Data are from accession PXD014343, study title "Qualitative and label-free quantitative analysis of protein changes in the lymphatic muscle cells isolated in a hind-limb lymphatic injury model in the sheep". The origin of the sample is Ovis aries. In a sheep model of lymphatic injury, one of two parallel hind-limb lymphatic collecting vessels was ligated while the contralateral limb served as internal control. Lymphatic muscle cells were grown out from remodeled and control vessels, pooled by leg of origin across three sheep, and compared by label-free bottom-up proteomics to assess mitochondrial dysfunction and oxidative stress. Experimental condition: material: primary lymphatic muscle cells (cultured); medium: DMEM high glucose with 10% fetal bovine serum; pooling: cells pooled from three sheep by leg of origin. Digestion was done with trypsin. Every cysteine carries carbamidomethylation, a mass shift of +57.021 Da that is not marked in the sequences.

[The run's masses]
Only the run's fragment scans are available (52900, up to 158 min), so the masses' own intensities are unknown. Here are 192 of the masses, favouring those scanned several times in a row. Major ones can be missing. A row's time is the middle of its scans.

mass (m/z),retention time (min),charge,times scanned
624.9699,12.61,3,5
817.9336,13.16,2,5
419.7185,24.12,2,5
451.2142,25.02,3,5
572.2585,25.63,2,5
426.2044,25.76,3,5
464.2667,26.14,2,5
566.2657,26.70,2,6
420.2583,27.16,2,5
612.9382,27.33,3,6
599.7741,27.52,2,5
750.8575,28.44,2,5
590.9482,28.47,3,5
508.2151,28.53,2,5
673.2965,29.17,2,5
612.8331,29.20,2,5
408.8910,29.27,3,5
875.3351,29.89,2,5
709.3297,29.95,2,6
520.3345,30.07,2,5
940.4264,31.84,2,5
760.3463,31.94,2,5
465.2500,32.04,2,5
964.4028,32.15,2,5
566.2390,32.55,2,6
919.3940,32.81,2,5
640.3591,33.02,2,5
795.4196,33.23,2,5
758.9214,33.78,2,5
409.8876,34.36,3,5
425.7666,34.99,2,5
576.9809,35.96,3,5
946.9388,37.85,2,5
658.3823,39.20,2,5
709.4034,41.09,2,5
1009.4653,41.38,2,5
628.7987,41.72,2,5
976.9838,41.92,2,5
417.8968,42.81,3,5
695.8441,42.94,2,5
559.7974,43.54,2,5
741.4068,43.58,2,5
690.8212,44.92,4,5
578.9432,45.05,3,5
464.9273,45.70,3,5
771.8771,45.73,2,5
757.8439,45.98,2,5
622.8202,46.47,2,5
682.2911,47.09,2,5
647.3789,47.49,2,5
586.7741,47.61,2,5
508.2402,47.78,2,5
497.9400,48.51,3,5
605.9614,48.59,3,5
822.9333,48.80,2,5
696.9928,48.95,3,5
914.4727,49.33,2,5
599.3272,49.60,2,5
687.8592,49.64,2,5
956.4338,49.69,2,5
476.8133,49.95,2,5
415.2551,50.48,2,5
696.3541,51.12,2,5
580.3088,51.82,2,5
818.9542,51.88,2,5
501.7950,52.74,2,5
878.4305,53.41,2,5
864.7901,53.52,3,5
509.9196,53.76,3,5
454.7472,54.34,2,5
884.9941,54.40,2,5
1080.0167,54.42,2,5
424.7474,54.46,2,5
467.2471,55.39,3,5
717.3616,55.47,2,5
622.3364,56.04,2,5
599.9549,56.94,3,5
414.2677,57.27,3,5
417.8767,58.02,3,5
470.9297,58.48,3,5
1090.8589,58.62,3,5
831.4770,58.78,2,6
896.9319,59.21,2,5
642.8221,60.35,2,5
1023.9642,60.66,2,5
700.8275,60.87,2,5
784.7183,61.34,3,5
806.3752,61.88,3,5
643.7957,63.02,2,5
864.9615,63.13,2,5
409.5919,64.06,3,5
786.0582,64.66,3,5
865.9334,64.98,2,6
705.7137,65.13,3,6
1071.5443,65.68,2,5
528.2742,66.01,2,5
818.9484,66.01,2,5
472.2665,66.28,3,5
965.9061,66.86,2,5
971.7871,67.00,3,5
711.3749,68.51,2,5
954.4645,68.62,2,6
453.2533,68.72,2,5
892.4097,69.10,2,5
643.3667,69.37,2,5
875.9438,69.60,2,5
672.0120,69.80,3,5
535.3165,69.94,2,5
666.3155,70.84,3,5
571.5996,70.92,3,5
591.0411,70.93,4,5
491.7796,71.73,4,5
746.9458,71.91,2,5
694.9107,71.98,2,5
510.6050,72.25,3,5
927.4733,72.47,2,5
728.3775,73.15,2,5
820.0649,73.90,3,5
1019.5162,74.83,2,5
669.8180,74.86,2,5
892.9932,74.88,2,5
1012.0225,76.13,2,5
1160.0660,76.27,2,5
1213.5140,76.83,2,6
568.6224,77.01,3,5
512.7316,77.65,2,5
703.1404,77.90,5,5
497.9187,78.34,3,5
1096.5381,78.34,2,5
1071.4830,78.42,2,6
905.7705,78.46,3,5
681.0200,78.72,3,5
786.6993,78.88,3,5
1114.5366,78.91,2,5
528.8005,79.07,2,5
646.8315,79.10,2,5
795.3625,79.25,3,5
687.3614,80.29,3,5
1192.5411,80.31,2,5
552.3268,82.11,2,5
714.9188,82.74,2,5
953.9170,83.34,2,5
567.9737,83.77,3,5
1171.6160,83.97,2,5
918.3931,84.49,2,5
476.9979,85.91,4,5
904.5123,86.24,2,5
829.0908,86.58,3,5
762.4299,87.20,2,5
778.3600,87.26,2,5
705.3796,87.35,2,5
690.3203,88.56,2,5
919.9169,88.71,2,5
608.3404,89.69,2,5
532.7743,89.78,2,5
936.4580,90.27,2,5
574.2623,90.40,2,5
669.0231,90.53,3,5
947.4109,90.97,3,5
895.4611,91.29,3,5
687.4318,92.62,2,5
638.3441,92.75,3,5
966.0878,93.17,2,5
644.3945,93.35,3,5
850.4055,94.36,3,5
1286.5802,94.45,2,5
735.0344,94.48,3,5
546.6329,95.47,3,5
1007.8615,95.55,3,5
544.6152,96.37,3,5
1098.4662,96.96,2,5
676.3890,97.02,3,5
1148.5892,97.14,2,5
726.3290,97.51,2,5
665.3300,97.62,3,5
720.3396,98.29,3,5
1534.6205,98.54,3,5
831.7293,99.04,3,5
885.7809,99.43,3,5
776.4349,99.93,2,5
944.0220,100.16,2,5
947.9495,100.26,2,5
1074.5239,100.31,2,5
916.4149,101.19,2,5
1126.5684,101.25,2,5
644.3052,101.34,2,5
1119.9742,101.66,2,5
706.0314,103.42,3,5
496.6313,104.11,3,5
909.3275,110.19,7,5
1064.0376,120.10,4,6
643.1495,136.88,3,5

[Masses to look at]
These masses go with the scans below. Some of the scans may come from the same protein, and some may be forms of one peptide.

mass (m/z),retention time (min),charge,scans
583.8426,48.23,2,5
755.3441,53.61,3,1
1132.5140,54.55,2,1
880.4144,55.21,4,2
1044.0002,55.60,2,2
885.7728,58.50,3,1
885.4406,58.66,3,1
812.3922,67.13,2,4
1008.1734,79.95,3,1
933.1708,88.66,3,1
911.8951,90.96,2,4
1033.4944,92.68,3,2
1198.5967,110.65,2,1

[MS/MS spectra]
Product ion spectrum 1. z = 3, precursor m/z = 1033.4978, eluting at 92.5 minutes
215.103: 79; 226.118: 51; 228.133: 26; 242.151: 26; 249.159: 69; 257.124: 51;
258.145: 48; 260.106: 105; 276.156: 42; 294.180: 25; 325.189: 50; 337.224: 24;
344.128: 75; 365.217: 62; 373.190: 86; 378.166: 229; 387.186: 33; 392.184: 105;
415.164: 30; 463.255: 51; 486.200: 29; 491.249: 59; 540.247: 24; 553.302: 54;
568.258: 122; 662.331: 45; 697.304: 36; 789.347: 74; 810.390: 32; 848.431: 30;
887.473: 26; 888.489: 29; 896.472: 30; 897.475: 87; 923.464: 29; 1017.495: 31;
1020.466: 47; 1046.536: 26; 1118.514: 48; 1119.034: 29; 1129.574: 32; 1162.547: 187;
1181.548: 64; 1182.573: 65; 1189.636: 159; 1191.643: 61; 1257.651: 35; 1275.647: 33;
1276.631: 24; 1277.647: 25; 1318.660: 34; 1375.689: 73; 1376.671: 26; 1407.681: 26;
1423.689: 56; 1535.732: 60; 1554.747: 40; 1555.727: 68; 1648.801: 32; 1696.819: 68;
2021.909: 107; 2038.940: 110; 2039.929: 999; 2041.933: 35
Possible peptides: {"VDYIMQLPVPMDAAMNKEELLEYEEK": 0.99}
Source protein: Ubiquitin specific peptidase 5 (USP5, A0AC11CHS4)
Peak identities: 215.103 is b2, 242.151 is internal QL, 258.145 is y2-H2O, 260.106 is internal MQ, 276.156 is y2, 294.180 is internal PVP, 344.128 is internal PMD, 373.190 is internal IMQ, 378.166 is b3, 387.186 is y3-H2O, 392.184 is internal DYI, 415.164 is internal PMDA, 463.255 is a4, 486.200 is internal PMDAA, 491.249 is b4, 540.247 is internal PVPMD, 568.258 is y4, 697.304 is y5, 810.390 is y6, 923.464 is y7, 1020.466 is y17++, 1118.514 is y19++, 1181.548 is y9, 1423.689 is y11, 1554.747 is y12, 1696.819 is y14, 2021.909 is y17-H2O, 2039.929 is y17

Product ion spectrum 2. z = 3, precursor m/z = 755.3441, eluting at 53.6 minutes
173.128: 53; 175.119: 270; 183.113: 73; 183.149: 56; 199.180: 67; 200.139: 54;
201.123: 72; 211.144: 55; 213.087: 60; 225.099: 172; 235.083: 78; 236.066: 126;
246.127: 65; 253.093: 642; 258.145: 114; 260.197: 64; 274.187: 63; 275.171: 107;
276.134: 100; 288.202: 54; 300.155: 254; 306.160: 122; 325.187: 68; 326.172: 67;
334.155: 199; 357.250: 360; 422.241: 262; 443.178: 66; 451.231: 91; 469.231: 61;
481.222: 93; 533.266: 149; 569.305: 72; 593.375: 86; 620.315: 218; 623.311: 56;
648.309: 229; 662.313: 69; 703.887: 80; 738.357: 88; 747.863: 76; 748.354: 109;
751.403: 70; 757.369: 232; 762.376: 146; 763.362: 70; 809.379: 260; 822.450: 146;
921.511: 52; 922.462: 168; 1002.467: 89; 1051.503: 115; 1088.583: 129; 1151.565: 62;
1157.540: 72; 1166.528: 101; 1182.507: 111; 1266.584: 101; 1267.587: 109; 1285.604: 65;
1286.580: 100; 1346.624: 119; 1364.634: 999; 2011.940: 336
Possible peptides: {"DHPDLQGHPTDEIFESVGDR": 0.99}
Source protein: L-type lectin-like domain-containing protein (JEQ12_012073, A0A835ZLR2)
Peak identities: 175.119 is y1, 213.087 is internal PD, 225.099 is a2, 235.083 is b2-H2O, 253.093 is b2, 326.172 is internal PDL, 443.178 is internal PTDE, 533.266 is y5, 648.309 is internal PDLQGH, 662.313 is y6, 809.379 is y7, 922.462 is y8, 1051.503 is y9, 1166.528 is y10, 1267.587 is y11, 1346.624 is y12-H2O, 1364.634 is y12, 2011.940 is y18

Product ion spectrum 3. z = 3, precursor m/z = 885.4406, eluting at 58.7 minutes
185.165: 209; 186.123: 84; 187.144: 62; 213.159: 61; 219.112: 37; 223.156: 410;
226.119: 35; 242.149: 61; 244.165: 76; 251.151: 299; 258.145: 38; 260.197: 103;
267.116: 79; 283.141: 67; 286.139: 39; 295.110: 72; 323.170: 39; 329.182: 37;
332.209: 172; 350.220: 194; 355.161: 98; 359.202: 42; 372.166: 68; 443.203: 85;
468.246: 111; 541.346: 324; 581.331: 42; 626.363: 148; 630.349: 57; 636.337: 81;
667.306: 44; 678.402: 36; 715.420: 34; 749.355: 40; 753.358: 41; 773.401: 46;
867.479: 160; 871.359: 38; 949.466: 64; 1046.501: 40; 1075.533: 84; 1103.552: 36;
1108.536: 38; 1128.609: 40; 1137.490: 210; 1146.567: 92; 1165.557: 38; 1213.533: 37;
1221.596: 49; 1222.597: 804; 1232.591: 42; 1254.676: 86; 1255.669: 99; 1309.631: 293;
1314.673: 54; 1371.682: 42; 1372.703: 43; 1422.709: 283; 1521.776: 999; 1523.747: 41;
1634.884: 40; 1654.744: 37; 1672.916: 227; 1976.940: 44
Possible peptides: {"LVSGIAHPGPAAGMYETTQHFNDIK": 0.90}
Source protein: L-type lectin-like domain-containing protein (JEQ12_012073, A0A835ZLR2)
Peak identities: 185.165 is a2, 213.159 is b2, 260.197 is y2, 636.337 is y5, 678.402 is b7, 773.401 is y6, 1103.552 is y9, 1128.609 is b13, 1221.596 is y23++, 1232.591 is y10, 1422.709 is b15, 1654.744 is y14, 1976.940 is y18

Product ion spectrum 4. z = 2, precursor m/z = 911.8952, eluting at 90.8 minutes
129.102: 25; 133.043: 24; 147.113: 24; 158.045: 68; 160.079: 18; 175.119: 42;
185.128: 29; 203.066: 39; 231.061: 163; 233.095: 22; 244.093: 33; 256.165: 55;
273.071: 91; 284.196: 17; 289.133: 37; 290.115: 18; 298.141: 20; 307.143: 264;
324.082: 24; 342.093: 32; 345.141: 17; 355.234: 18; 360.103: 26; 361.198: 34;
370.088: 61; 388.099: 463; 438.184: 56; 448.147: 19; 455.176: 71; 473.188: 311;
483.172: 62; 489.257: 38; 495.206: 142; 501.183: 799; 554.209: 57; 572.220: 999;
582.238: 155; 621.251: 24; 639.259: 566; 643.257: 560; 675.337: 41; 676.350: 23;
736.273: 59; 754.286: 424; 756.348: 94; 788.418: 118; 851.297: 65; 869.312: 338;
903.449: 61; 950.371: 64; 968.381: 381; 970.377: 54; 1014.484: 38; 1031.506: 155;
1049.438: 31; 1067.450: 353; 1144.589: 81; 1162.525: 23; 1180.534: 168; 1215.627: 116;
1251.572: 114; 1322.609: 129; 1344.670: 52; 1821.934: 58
Possible peptides: {"[Acetyl]-EEAEADCALAFAEAQR": 0.55}
Source protein: LIM domain 7 (LMO7, A0AC11BH53), if the peptide is right
Peak identities: 133.043 is imm(C(cam)), 175.119 is y1, 256.165 is internal ALA, 473.188 is a4, 483.172 is b4-H2O, 501.183 is b4, 554.209 is b5-H2O, 572.220 is b5, 1251.572 is y11, 1322.609 is y12

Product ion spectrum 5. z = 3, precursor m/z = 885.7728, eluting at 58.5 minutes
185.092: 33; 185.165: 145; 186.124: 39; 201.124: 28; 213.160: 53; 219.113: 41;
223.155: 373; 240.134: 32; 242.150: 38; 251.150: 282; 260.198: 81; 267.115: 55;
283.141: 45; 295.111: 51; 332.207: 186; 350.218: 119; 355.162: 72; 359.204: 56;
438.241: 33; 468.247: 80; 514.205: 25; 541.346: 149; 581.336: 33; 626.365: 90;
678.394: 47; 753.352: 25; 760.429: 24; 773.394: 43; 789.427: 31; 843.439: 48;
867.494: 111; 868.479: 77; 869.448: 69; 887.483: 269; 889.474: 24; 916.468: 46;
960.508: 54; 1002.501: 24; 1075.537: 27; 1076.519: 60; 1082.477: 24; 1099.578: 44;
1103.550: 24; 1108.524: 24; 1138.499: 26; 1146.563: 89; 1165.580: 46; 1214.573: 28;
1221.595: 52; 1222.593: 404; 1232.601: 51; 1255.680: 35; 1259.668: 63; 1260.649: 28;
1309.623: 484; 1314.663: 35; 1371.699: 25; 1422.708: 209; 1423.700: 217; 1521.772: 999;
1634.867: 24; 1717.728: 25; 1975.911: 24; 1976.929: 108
Possible peptides: {"LVSGIAHPGPAAGMYETTQHFNDIK with an M+1 precursor": 0.90}
Source protein: L-type lectin-like domain-containing protein (JEQ12_012073, A0A835ZLR2)
Peak identities: 185.165 is a2, 213.160 is b2, 260.198 is y2, 678.394 is b7, 773.394 is y6, 1002.501 is y8, 1103.550 is y9, 1214.573 is y10-H2O, 1221.595 is y23++, 1232.601 is y10, 1259.668 is b14, 1422.708 is b15, 1423.700 is b15 iso1, 1976.929 is y18

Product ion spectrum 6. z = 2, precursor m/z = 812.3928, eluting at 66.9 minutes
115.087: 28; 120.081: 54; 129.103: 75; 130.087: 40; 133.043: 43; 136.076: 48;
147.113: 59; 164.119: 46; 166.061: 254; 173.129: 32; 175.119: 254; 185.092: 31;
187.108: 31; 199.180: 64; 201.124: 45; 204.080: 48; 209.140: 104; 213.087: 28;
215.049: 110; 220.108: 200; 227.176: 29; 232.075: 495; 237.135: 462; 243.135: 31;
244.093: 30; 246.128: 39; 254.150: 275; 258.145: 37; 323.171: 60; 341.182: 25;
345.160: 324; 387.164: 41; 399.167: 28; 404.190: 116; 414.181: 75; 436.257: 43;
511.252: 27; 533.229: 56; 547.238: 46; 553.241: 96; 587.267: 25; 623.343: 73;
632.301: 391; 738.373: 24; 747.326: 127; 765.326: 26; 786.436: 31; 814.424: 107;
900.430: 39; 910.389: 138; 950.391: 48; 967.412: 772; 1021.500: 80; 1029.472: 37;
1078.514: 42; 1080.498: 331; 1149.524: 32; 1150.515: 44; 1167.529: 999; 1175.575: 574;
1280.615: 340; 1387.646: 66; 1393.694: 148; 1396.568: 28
Possible peptides: {"VHPDPGPWDSFLEK": 0.99}
Source protein: Uncharacterized protein (LOC101114075, A0AC11ELI9)
Peak identities: 120.081 is imm(F), 129.103 is y1-H2O, 130.087 is y1-NH3, 147.113 is y1, 209.140 is a2, 237.135 is b2, 258.145 is y2-H2O, 511.252 is y8++, 623.343 is y5, 738.373 is y6, 1021.500 is y8, 1078.514 is y9, 1175.575 is y10, 1387.646 is y12

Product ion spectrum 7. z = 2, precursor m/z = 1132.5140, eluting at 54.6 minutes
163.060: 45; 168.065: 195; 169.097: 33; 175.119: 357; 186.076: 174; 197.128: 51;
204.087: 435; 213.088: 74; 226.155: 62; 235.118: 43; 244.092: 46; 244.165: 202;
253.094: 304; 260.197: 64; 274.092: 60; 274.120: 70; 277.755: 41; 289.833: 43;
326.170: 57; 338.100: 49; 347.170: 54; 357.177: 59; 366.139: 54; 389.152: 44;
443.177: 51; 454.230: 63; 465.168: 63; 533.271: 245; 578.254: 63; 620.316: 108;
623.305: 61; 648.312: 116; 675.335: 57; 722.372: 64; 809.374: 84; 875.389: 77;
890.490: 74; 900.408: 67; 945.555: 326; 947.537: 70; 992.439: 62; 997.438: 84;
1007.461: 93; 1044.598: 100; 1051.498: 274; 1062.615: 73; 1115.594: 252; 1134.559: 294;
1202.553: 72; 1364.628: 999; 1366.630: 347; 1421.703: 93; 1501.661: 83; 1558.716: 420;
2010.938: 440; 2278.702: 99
Same neutral mass as scan 2, at another charge. The peaks in common include that scan's b2, y1, y5, y7, y9 and y12.
Possible peptides: {"DHPDLQGHPTDEIFESVGDR": 0.99}
Source protein: L-type lectin-like domain-containing protein (JEQ12_012073, A0A835ZLR2)
Peak identities: 175.119 is y1, 253.094 is b2, 326.170 is internal PDL, 347.170 is y3, 357.177 is internal DLQ, 443.177 is internal PTDE, 454.230 is internal PDLQ, 465.168 is b4, 533.271 is y5, 578.254 is b5, 648.312 is internal PDLQGH, 809.374 is y7, 900.408 is b8, 997.438 is b9, 1051.498 is y9, 1364.628 is y12, 1558.716 is y14

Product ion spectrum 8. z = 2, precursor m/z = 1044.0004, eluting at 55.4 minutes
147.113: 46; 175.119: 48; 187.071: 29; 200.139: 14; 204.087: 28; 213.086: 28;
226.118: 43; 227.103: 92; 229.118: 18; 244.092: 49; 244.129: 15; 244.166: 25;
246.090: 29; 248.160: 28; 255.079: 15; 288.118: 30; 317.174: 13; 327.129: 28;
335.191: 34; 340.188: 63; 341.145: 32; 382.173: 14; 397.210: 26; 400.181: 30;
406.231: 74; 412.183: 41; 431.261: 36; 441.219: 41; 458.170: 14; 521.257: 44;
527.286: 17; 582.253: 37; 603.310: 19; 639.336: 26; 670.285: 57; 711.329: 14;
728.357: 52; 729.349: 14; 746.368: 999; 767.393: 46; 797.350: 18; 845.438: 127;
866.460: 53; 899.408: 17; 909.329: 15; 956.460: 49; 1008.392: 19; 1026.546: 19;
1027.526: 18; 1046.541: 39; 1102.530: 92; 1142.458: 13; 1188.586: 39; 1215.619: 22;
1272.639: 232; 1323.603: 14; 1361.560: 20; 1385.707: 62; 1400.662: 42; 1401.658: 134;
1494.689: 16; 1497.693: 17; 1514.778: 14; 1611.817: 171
Possible peptides: {"MGGETPELGLEQVPQDASTK": 0.99}
Source protein: BCL2 associated X, apoptosis regulator (BAX, A0AC11C6X1)
Peak identities: 147.113 is y1, 187.071 is internal GE, 226.118 is internal PQ, 227.103 is internal PE, 244.092 is internal QD, 246.090 is b3, 248.160 is y2, 288.118 is internal GET, 335.191 is y3, 340.188 is internal PEL, 341.145 is internal PQD, 397.210 is internal PELG, 406.231 is y4, 412.183 is internal PQDA, 458.170 is b5-H2O, 521.257 is y5, 639.336 is internal PELGLE, 728.357 is y7-H2O, 729.349 is y7-NH3, 746.368 is y7, 797.350 is b8-H2O, 845.438 is y8, 956.460 is y9-NH3, 1102.530 is y10, 1215.619 is y11, 1272.639 is y12, 1514.778 is y14, 1611.817 is y15

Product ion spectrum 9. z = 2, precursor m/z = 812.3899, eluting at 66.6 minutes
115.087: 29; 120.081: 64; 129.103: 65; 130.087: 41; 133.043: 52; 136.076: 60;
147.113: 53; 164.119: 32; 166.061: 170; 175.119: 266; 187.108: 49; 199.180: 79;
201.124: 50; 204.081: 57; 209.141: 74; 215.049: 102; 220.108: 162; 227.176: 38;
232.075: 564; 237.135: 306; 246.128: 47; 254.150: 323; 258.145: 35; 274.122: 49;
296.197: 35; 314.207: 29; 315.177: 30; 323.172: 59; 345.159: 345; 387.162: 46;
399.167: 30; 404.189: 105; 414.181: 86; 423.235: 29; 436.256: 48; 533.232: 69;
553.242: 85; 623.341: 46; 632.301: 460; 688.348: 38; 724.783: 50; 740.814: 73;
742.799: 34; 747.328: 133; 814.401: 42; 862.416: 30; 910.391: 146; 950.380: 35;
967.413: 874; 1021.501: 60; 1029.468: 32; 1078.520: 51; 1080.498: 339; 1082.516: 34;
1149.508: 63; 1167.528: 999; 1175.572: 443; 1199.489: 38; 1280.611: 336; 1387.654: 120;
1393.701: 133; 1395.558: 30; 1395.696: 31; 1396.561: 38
The same precursor as scan 6 and at about the same time. The peaks in common include that scan's b2, y1, y5, y8, y9, y10 and y12.
Possible peptides: {"VHPDPGPWDSFLEK": 0.90}
Source protein: Uncharacterized protein (LOC101114075, A0AC11ELI9)
Peak identities: 120.081 is imm(F), 129.103 is y1-H2O, 130.087 is y1-NH3, 147.113 is y1, 209.141 is a2, 237.135 is b2, 258.145 is y2-H2O, 623.341 is y5, 1021.501 is y8, 1078.520 is y9, 1175.572 is y10, 1387.654 is y12
Another precursor seems to contribute: ACLISLGYDVENDR/2 at m/z 812.89, with 175.119 is y1, 232.075 is b2, 345.159 is b3, 404.189 is y3, 533.232 is y4, 632.301 is y5, 747.328 is y6, 910.391 is y7, 967.413 is y8, 1080.498 is y9, 1167.528 is y10, 1280.611 is y11, 1393.701 is y12

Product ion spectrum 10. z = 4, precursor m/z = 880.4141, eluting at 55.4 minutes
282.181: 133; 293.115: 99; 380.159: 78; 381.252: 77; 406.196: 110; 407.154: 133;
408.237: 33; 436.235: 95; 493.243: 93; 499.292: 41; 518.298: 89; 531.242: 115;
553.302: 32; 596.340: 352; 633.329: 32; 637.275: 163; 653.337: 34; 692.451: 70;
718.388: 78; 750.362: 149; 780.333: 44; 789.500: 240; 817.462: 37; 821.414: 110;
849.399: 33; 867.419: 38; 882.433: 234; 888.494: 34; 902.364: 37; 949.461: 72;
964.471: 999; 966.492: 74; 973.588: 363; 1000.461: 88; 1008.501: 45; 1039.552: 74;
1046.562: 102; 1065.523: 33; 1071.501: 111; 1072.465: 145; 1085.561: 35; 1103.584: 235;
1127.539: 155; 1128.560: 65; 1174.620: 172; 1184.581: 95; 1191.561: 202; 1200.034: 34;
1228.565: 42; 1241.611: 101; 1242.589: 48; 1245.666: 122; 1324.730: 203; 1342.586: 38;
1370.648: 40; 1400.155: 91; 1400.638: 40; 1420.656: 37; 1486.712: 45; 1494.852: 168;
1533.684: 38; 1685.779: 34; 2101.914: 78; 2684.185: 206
Possible peptides: {"NNPAIVIIGNNGQIHYDHQNDGANQALSSCQR": 0.60}
Source protein: L-type lectin-like domain-containing protein (JEQ12_012073, A0A835ZLR2), if the peptide is right
Peak identities: 380.159 is b4-NH3, 493.243 is b5-NH3, 637.275 is y5, 750.362 is y6, 821.414 is y7, 949.461 is y8, 1103.584 is b11-NH3, 1184.581 is b22-NH3++, 1191.561 is y11, 1200.034 is y21++, 1342.586 is y24++, 1420.656 is y13, 1685.779 is y15, 2684.185 is y24

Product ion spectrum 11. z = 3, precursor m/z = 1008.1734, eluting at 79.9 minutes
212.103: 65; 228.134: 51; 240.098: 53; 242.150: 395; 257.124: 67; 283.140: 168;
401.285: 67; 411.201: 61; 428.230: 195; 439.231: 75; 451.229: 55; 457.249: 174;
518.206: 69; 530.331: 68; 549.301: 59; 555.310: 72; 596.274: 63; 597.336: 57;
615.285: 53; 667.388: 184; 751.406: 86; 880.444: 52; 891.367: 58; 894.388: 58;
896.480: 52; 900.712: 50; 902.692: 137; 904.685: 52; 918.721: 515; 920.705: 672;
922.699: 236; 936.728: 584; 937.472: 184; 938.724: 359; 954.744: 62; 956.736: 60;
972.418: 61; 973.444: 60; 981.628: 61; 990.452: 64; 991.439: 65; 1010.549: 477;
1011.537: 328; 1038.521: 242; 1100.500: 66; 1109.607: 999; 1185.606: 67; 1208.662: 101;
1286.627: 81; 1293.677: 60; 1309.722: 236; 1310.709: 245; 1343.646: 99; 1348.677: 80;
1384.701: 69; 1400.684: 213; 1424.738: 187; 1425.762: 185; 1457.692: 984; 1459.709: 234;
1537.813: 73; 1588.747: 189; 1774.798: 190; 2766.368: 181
Possible peptides: {"GAGAPGQQGQTFQQELDTVVNTQHEILR": 0.90}
Source protein: L-type lectin-like domain-containing protein (JEQ12_012073, A0A835ZLR2)
Peak identities: 257.124 is b4, 283.140 is internal PGQ, 401.285 is y3, 411.201 is b6, 530.331 is y4, 555.310 is y9++, 596.274 is internal PGQQGQ, 667.388 is y5, 896.480 is y7, 1010.549 is y8, 1100.500 is b12, 1109.607 is y9, 1208.662 is y10, 1309.722 is y11, 1424.738 is y12, 1537.813 is y13, 2766.368 is y24

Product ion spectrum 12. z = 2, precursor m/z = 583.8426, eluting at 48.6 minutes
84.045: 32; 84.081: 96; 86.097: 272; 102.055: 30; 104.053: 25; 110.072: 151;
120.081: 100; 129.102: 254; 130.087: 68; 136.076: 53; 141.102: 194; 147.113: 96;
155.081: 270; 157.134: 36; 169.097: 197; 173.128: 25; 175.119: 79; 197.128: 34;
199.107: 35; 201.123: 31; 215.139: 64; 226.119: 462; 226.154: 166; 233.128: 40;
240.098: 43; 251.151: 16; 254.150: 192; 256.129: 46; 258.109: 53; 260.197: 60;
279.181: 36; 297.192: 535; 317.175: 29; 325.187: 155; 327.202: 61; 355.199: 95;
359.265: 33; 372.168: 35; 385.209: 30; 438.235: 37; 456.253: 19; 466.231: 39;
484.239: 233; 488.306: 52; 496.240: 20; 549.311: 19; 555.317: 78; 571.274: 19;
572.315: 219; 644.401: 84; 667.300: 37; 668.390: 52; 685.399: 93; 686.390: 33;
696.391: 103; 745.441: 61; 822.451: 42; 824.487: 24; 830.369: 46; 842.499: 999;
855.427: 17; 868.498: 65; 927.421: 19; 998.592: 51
Possible peptides: {"APGVPTGVEVLK": 0.99}
Source protein: Uncharacterized protein (LOC101114075, A0AC11ELI9)
Peak identities: 84.045 is imm(E-H2O), 84.081 is imm(K-NH3), 86.097 is imm(L/I), 102.055 is imm(E), 129.102 is y1-H2O, 130.087 is y1-NH3, 141.102 is a2, 147.113 is y1, 155.081 is internal PG, 169.097 is b2, 197.128 is internal VP, 199.107 is internal PT, 226.119 is b3, 254.150 is internal PGV, 256.129 is internal PTG, 260.197 is y2, 297.192 is a4, 325.187 is b4, 355.199 is internal GVPT, 359.265 is y3, 385.209 is internal GVEV, 484.239 is internal PTGVE, 488.306 is y4, 644.401 is y6, 745.441 is y7, 824.487 is y8-H2O, 842.499 is y8, 998.592 is y10

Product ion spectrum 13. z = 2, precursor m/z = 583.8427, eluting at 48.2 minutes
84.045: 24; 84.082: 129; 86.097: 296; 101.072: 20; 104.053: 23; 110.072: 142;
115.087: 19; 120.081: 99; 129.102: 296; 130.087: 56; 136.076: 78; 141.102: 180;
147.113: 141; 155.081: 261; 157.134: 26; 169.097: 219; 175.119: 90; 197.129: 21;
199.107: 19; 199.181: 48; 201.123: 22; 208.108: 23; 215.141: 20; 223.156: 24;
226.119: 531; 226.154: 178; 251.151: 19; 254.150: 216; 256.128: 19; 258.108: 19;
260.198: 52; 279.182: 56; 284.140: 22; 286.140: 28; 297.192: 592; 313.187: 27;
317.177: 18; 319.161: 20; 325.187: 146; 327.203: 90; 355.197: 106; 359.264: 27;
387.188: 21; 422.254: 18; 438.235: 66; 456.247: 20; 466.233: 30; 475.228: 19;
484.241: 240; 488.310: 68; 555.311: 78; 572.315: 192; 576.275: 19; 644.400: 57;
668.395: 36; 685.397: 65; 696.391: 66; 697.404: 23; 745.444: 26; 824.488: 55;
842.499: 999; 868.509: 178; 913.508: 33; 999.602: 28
The same precursor as scan 12 and at about the same time. Shared peaks include that scan's b4, y1, y2, y3, y4, y6, y7 and y8.
Possible peptides: {"APGVPTGVEVLK": 0.99}
Source protein: Uncharacterized protein (LOC101114075, A0AC11ELI9)
Peak identities: 84.045 is imm(E-H2O), 84.082 is imm(K-NH3), 86.097 is imm(L/I), 129.102 is y1-H2O, 130.087 is y1-NH3, 141.102 is a2, 147.113 is y1, 155.081 is internal PG, 169.097 is b2, 197.129 is internal VP, 199.107 is internal PT, 208.108 is b3-H2O, 226.119 is b3, 254.150 is internal PGV, 256.128 is internal PTG, 260.198 is y2, 286.140 is internal GVE, 297.192 is a4, 325.187 is b4, 355.197 is internal GVPT, 359.264 is y3, 387.188 is internal TGVE, 484.241 is internal PTGVE, 488.310 is y4, 644.400 is y6, 745.444 is y7, 824.488 is y8-H2O, 842.499 is y8

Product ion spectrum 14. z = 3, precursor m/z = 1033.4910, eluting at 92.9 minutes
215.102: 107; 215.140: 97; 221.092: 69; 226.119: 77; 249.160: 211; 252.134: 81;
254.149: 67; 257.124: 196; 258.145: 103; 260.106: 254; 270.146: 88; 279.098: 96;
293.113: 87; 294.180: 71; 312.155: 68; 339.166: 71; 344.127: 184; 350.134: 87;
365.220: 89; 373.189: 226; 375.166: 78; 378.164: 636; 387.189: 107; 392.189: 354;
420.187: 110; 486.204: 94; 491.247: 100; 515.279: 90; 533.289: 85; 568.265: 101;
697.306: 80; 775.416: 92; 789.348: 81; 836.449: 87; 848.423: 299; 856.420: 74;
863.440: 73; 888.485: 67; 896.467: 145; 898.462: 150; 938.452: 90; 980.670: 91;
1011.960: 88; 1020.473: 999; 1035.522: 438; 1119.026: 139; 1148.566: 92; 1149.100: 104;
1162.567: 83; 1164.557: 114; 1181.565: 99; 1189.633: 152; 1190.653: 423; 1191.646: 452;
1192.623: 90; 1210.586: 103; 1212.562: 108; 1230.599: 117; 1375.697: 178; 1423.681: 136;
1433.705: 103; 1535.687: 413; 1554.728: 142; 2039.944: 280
Same precursor as scan 1 and at about the same time. Shared peaks include that scan's b4, y4, y5, y9, y11, y12, y17 and y17++.
Possible peptides: {"VDYIMQLPVPMDAAMNKEELLEYEEK": 0.90}
Source protein: Ubiquitin specific peptidase 5 (USP5, A0AC11CHS4)
Peak identities: 215.102 is b2, 258.145 is y2-H2O, 294.180 is internal PVP, 344.127 is internal PMD, 373.189 is internal IMQ, 378.164 is b3, 387.189 is y3-H2O, 486.204 is internal PMDAA, 491.247 is b4, 568.265 is y4, 697.306 is y5, 863.440 is b7, 1011.960 is y17-NH3++, 1020.473 is y17++, 1181.565 is y9, 1230.599 is y21-NH3++, 1423.681 is y11, 1433.705 is y24-H2O++, 1554.728 is y12, 2039.944 is y17

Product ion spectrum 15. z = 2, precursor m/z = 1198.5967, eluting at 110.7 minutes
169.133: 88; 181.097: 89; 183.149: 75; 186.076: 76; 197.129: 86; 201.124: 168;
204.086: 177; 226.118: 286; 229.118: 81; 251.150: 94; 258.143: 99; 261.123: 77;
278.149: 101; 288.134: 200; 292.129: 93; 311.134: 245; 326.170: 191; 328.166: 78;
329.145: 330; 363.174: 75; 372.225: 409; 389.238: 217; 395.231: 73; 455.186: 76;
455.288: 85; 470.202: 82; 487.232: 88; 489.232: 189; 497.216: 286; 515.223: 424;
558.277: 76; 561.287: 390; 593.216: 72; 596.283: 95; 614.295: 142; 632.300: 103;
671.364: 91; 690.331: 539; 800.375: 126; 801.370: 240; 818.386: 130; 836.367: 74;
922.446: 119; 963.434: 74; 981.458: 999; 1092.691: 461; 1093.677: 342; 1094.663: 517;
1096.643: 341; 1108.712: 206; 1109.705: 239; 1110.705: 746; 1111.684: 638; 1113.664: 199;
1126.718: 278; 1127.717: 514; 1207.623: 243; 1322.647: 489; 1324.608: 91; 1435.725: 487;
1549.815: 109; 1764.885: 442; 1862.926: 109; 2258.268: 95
Possible peptides: {"SGTTWVSEILDLIYQEGDLEK": 0.90}
Source protein: Uncharacterized protein (LOC101114075, A0AC11ELI9)
Peak identities: 258.143 is y2-H2O, 329.145 is b4-H2O, 389.238 is y3, 455.288 is internal ILDL, 487.232 is y4-NH3, 515.223 is b5-H2O, 561.287 is y5, 614.295 is b6-H2O, 632.300 is b6, 690.331 is y6, 800.375 is y7-H2O, 801.370 is y7-NH3, 818.386 is y7, 963.434 is y8-H2O, 981.458 is y8, 1207.623 is y10, 1322.647 is y11, 1435.725 is y12, 1764.885 is y15

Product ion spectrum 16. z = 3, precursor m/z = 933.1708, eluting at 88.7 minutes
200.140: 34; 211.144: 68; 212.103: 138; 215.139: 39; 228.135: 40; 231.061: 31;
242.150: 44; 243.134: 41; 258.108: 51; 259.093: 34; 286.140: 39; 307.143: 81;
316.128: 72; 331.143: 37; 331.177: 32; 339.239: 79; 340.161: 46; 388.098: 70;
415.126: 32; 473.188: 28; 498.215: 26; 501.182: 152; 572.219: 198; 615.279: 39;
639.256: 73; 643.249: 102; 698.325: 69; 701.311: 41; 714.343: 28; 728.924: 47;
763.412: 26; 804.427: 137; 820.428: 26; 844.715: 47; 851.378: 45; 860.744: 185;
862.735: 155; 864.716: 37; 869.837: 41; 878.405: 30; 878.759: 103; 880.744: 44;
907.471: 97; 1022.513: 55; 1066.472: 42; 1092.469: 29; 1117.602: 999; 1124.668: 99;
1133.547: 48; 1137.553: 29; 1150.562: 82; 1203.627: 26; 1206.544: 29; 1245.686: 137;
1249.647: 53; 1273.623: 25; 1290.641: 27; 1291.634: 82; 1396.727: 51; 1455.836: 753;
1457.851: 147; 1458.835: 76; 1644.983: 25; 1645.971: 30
Possible peptides: {"VGEWELIQESAVPLKPLSGPGYTGIR with an M+1 precursor": 0.90}
Source protein: Ubiquitin specific peptidase 5 (USP5, A0AC11CHS4)
Peak identities: 212.103 is internal GPG, 286.140 is b3, 339.239 is internal PLK, 714.343 is b6, 763.412 is y7, 820.428 is y8, 907.471 is y9, 1117.602 is y11, 1245.686 is y12, 1455.836 is y14

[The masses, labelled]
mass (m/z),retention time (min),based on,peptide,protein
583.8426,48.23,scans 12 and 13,APGVPTGVEVLK,Uncharacterized protein (A0AC11ELI9)
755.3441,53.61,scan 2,DHPDLQGHPTDEIFESVGDR,L-type lectin-like domain-containing protein (A0A835ZLR2)
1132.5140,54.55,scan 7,DHPDLQGHPTDEIFESVGDR,L-type lectin-like domain-containing protein (A0A835ZLR2)
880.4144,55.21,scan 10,NNPAIVIIGNNGQIHYDHQNDGANQALSSCQR (uncertain),"L-type lectin-like domain-containing protein (A0A835ZLR2), if the peptide is right"
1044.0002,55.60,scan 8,MGGETPELGLEQVPQDASTK,BAX
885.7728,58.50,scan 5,LVSGIAHPGPAAGMYETTQHFNDIK with an M+1 precursor,L-type lectin-like domain-containing protein (A0A835ZLR2)
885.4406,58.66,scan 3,LVSGIAHPGPAAGMYETTQHFNDIK,L-type lectin-like domain-containing protein (A0A835ZLR2)
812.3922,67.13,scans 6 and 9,VHPDPGPWDSFLEK,Uncharacterized protein (A0AC11ELI9)
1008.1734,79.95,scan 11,GAGAPGQQGQTFQQELDTVVNTQHEILR,L-type lectin-like domain-containing protein (A0A835ZLR2)
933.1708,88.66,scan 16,VGEWELIQESAVPLKPLSGPGYTGIR with an M+1 precursor,USP5
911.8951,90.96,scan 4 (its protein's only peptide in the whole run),[Acetyl]-EEAEADCALAFAEAQR (uncertain),"LMO7, if the peptide is right (rests on one peptide)"
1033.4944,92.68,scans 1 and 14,VDYIMQLPVPMDAAMNKEELLEYEEK,USP5
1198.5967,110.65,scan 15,SGTTWVSEILDLIYQEGDLEK,Uncharacterized protein (A0AC11ELI9)

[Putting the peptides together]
- Scans 1, 14 and 16: 2 peptides of Ubiquitin specific peptidase 5 (USP5, A0AC11CHS4). These scans cover residues 304-329 and 478-503 of its 853 residues.
- Scans 2, 3, 5, 7 and 11: 3 peptides of L-type lectin-like domain-containing protein (JEQ12_012073, A0A835ZLR2). These scans cover residues 318-337, 382-409 and 424-448 of its 518 residues. Scan 10 may belong here too.
- Scans 6, 9, 12, 13 and 15: 3 peptides of Uncharacterized protein (LOC101114075, A0AC11ELI9). These scans cover residues 49-69, 86-97 and 148-161 of its 342 residues.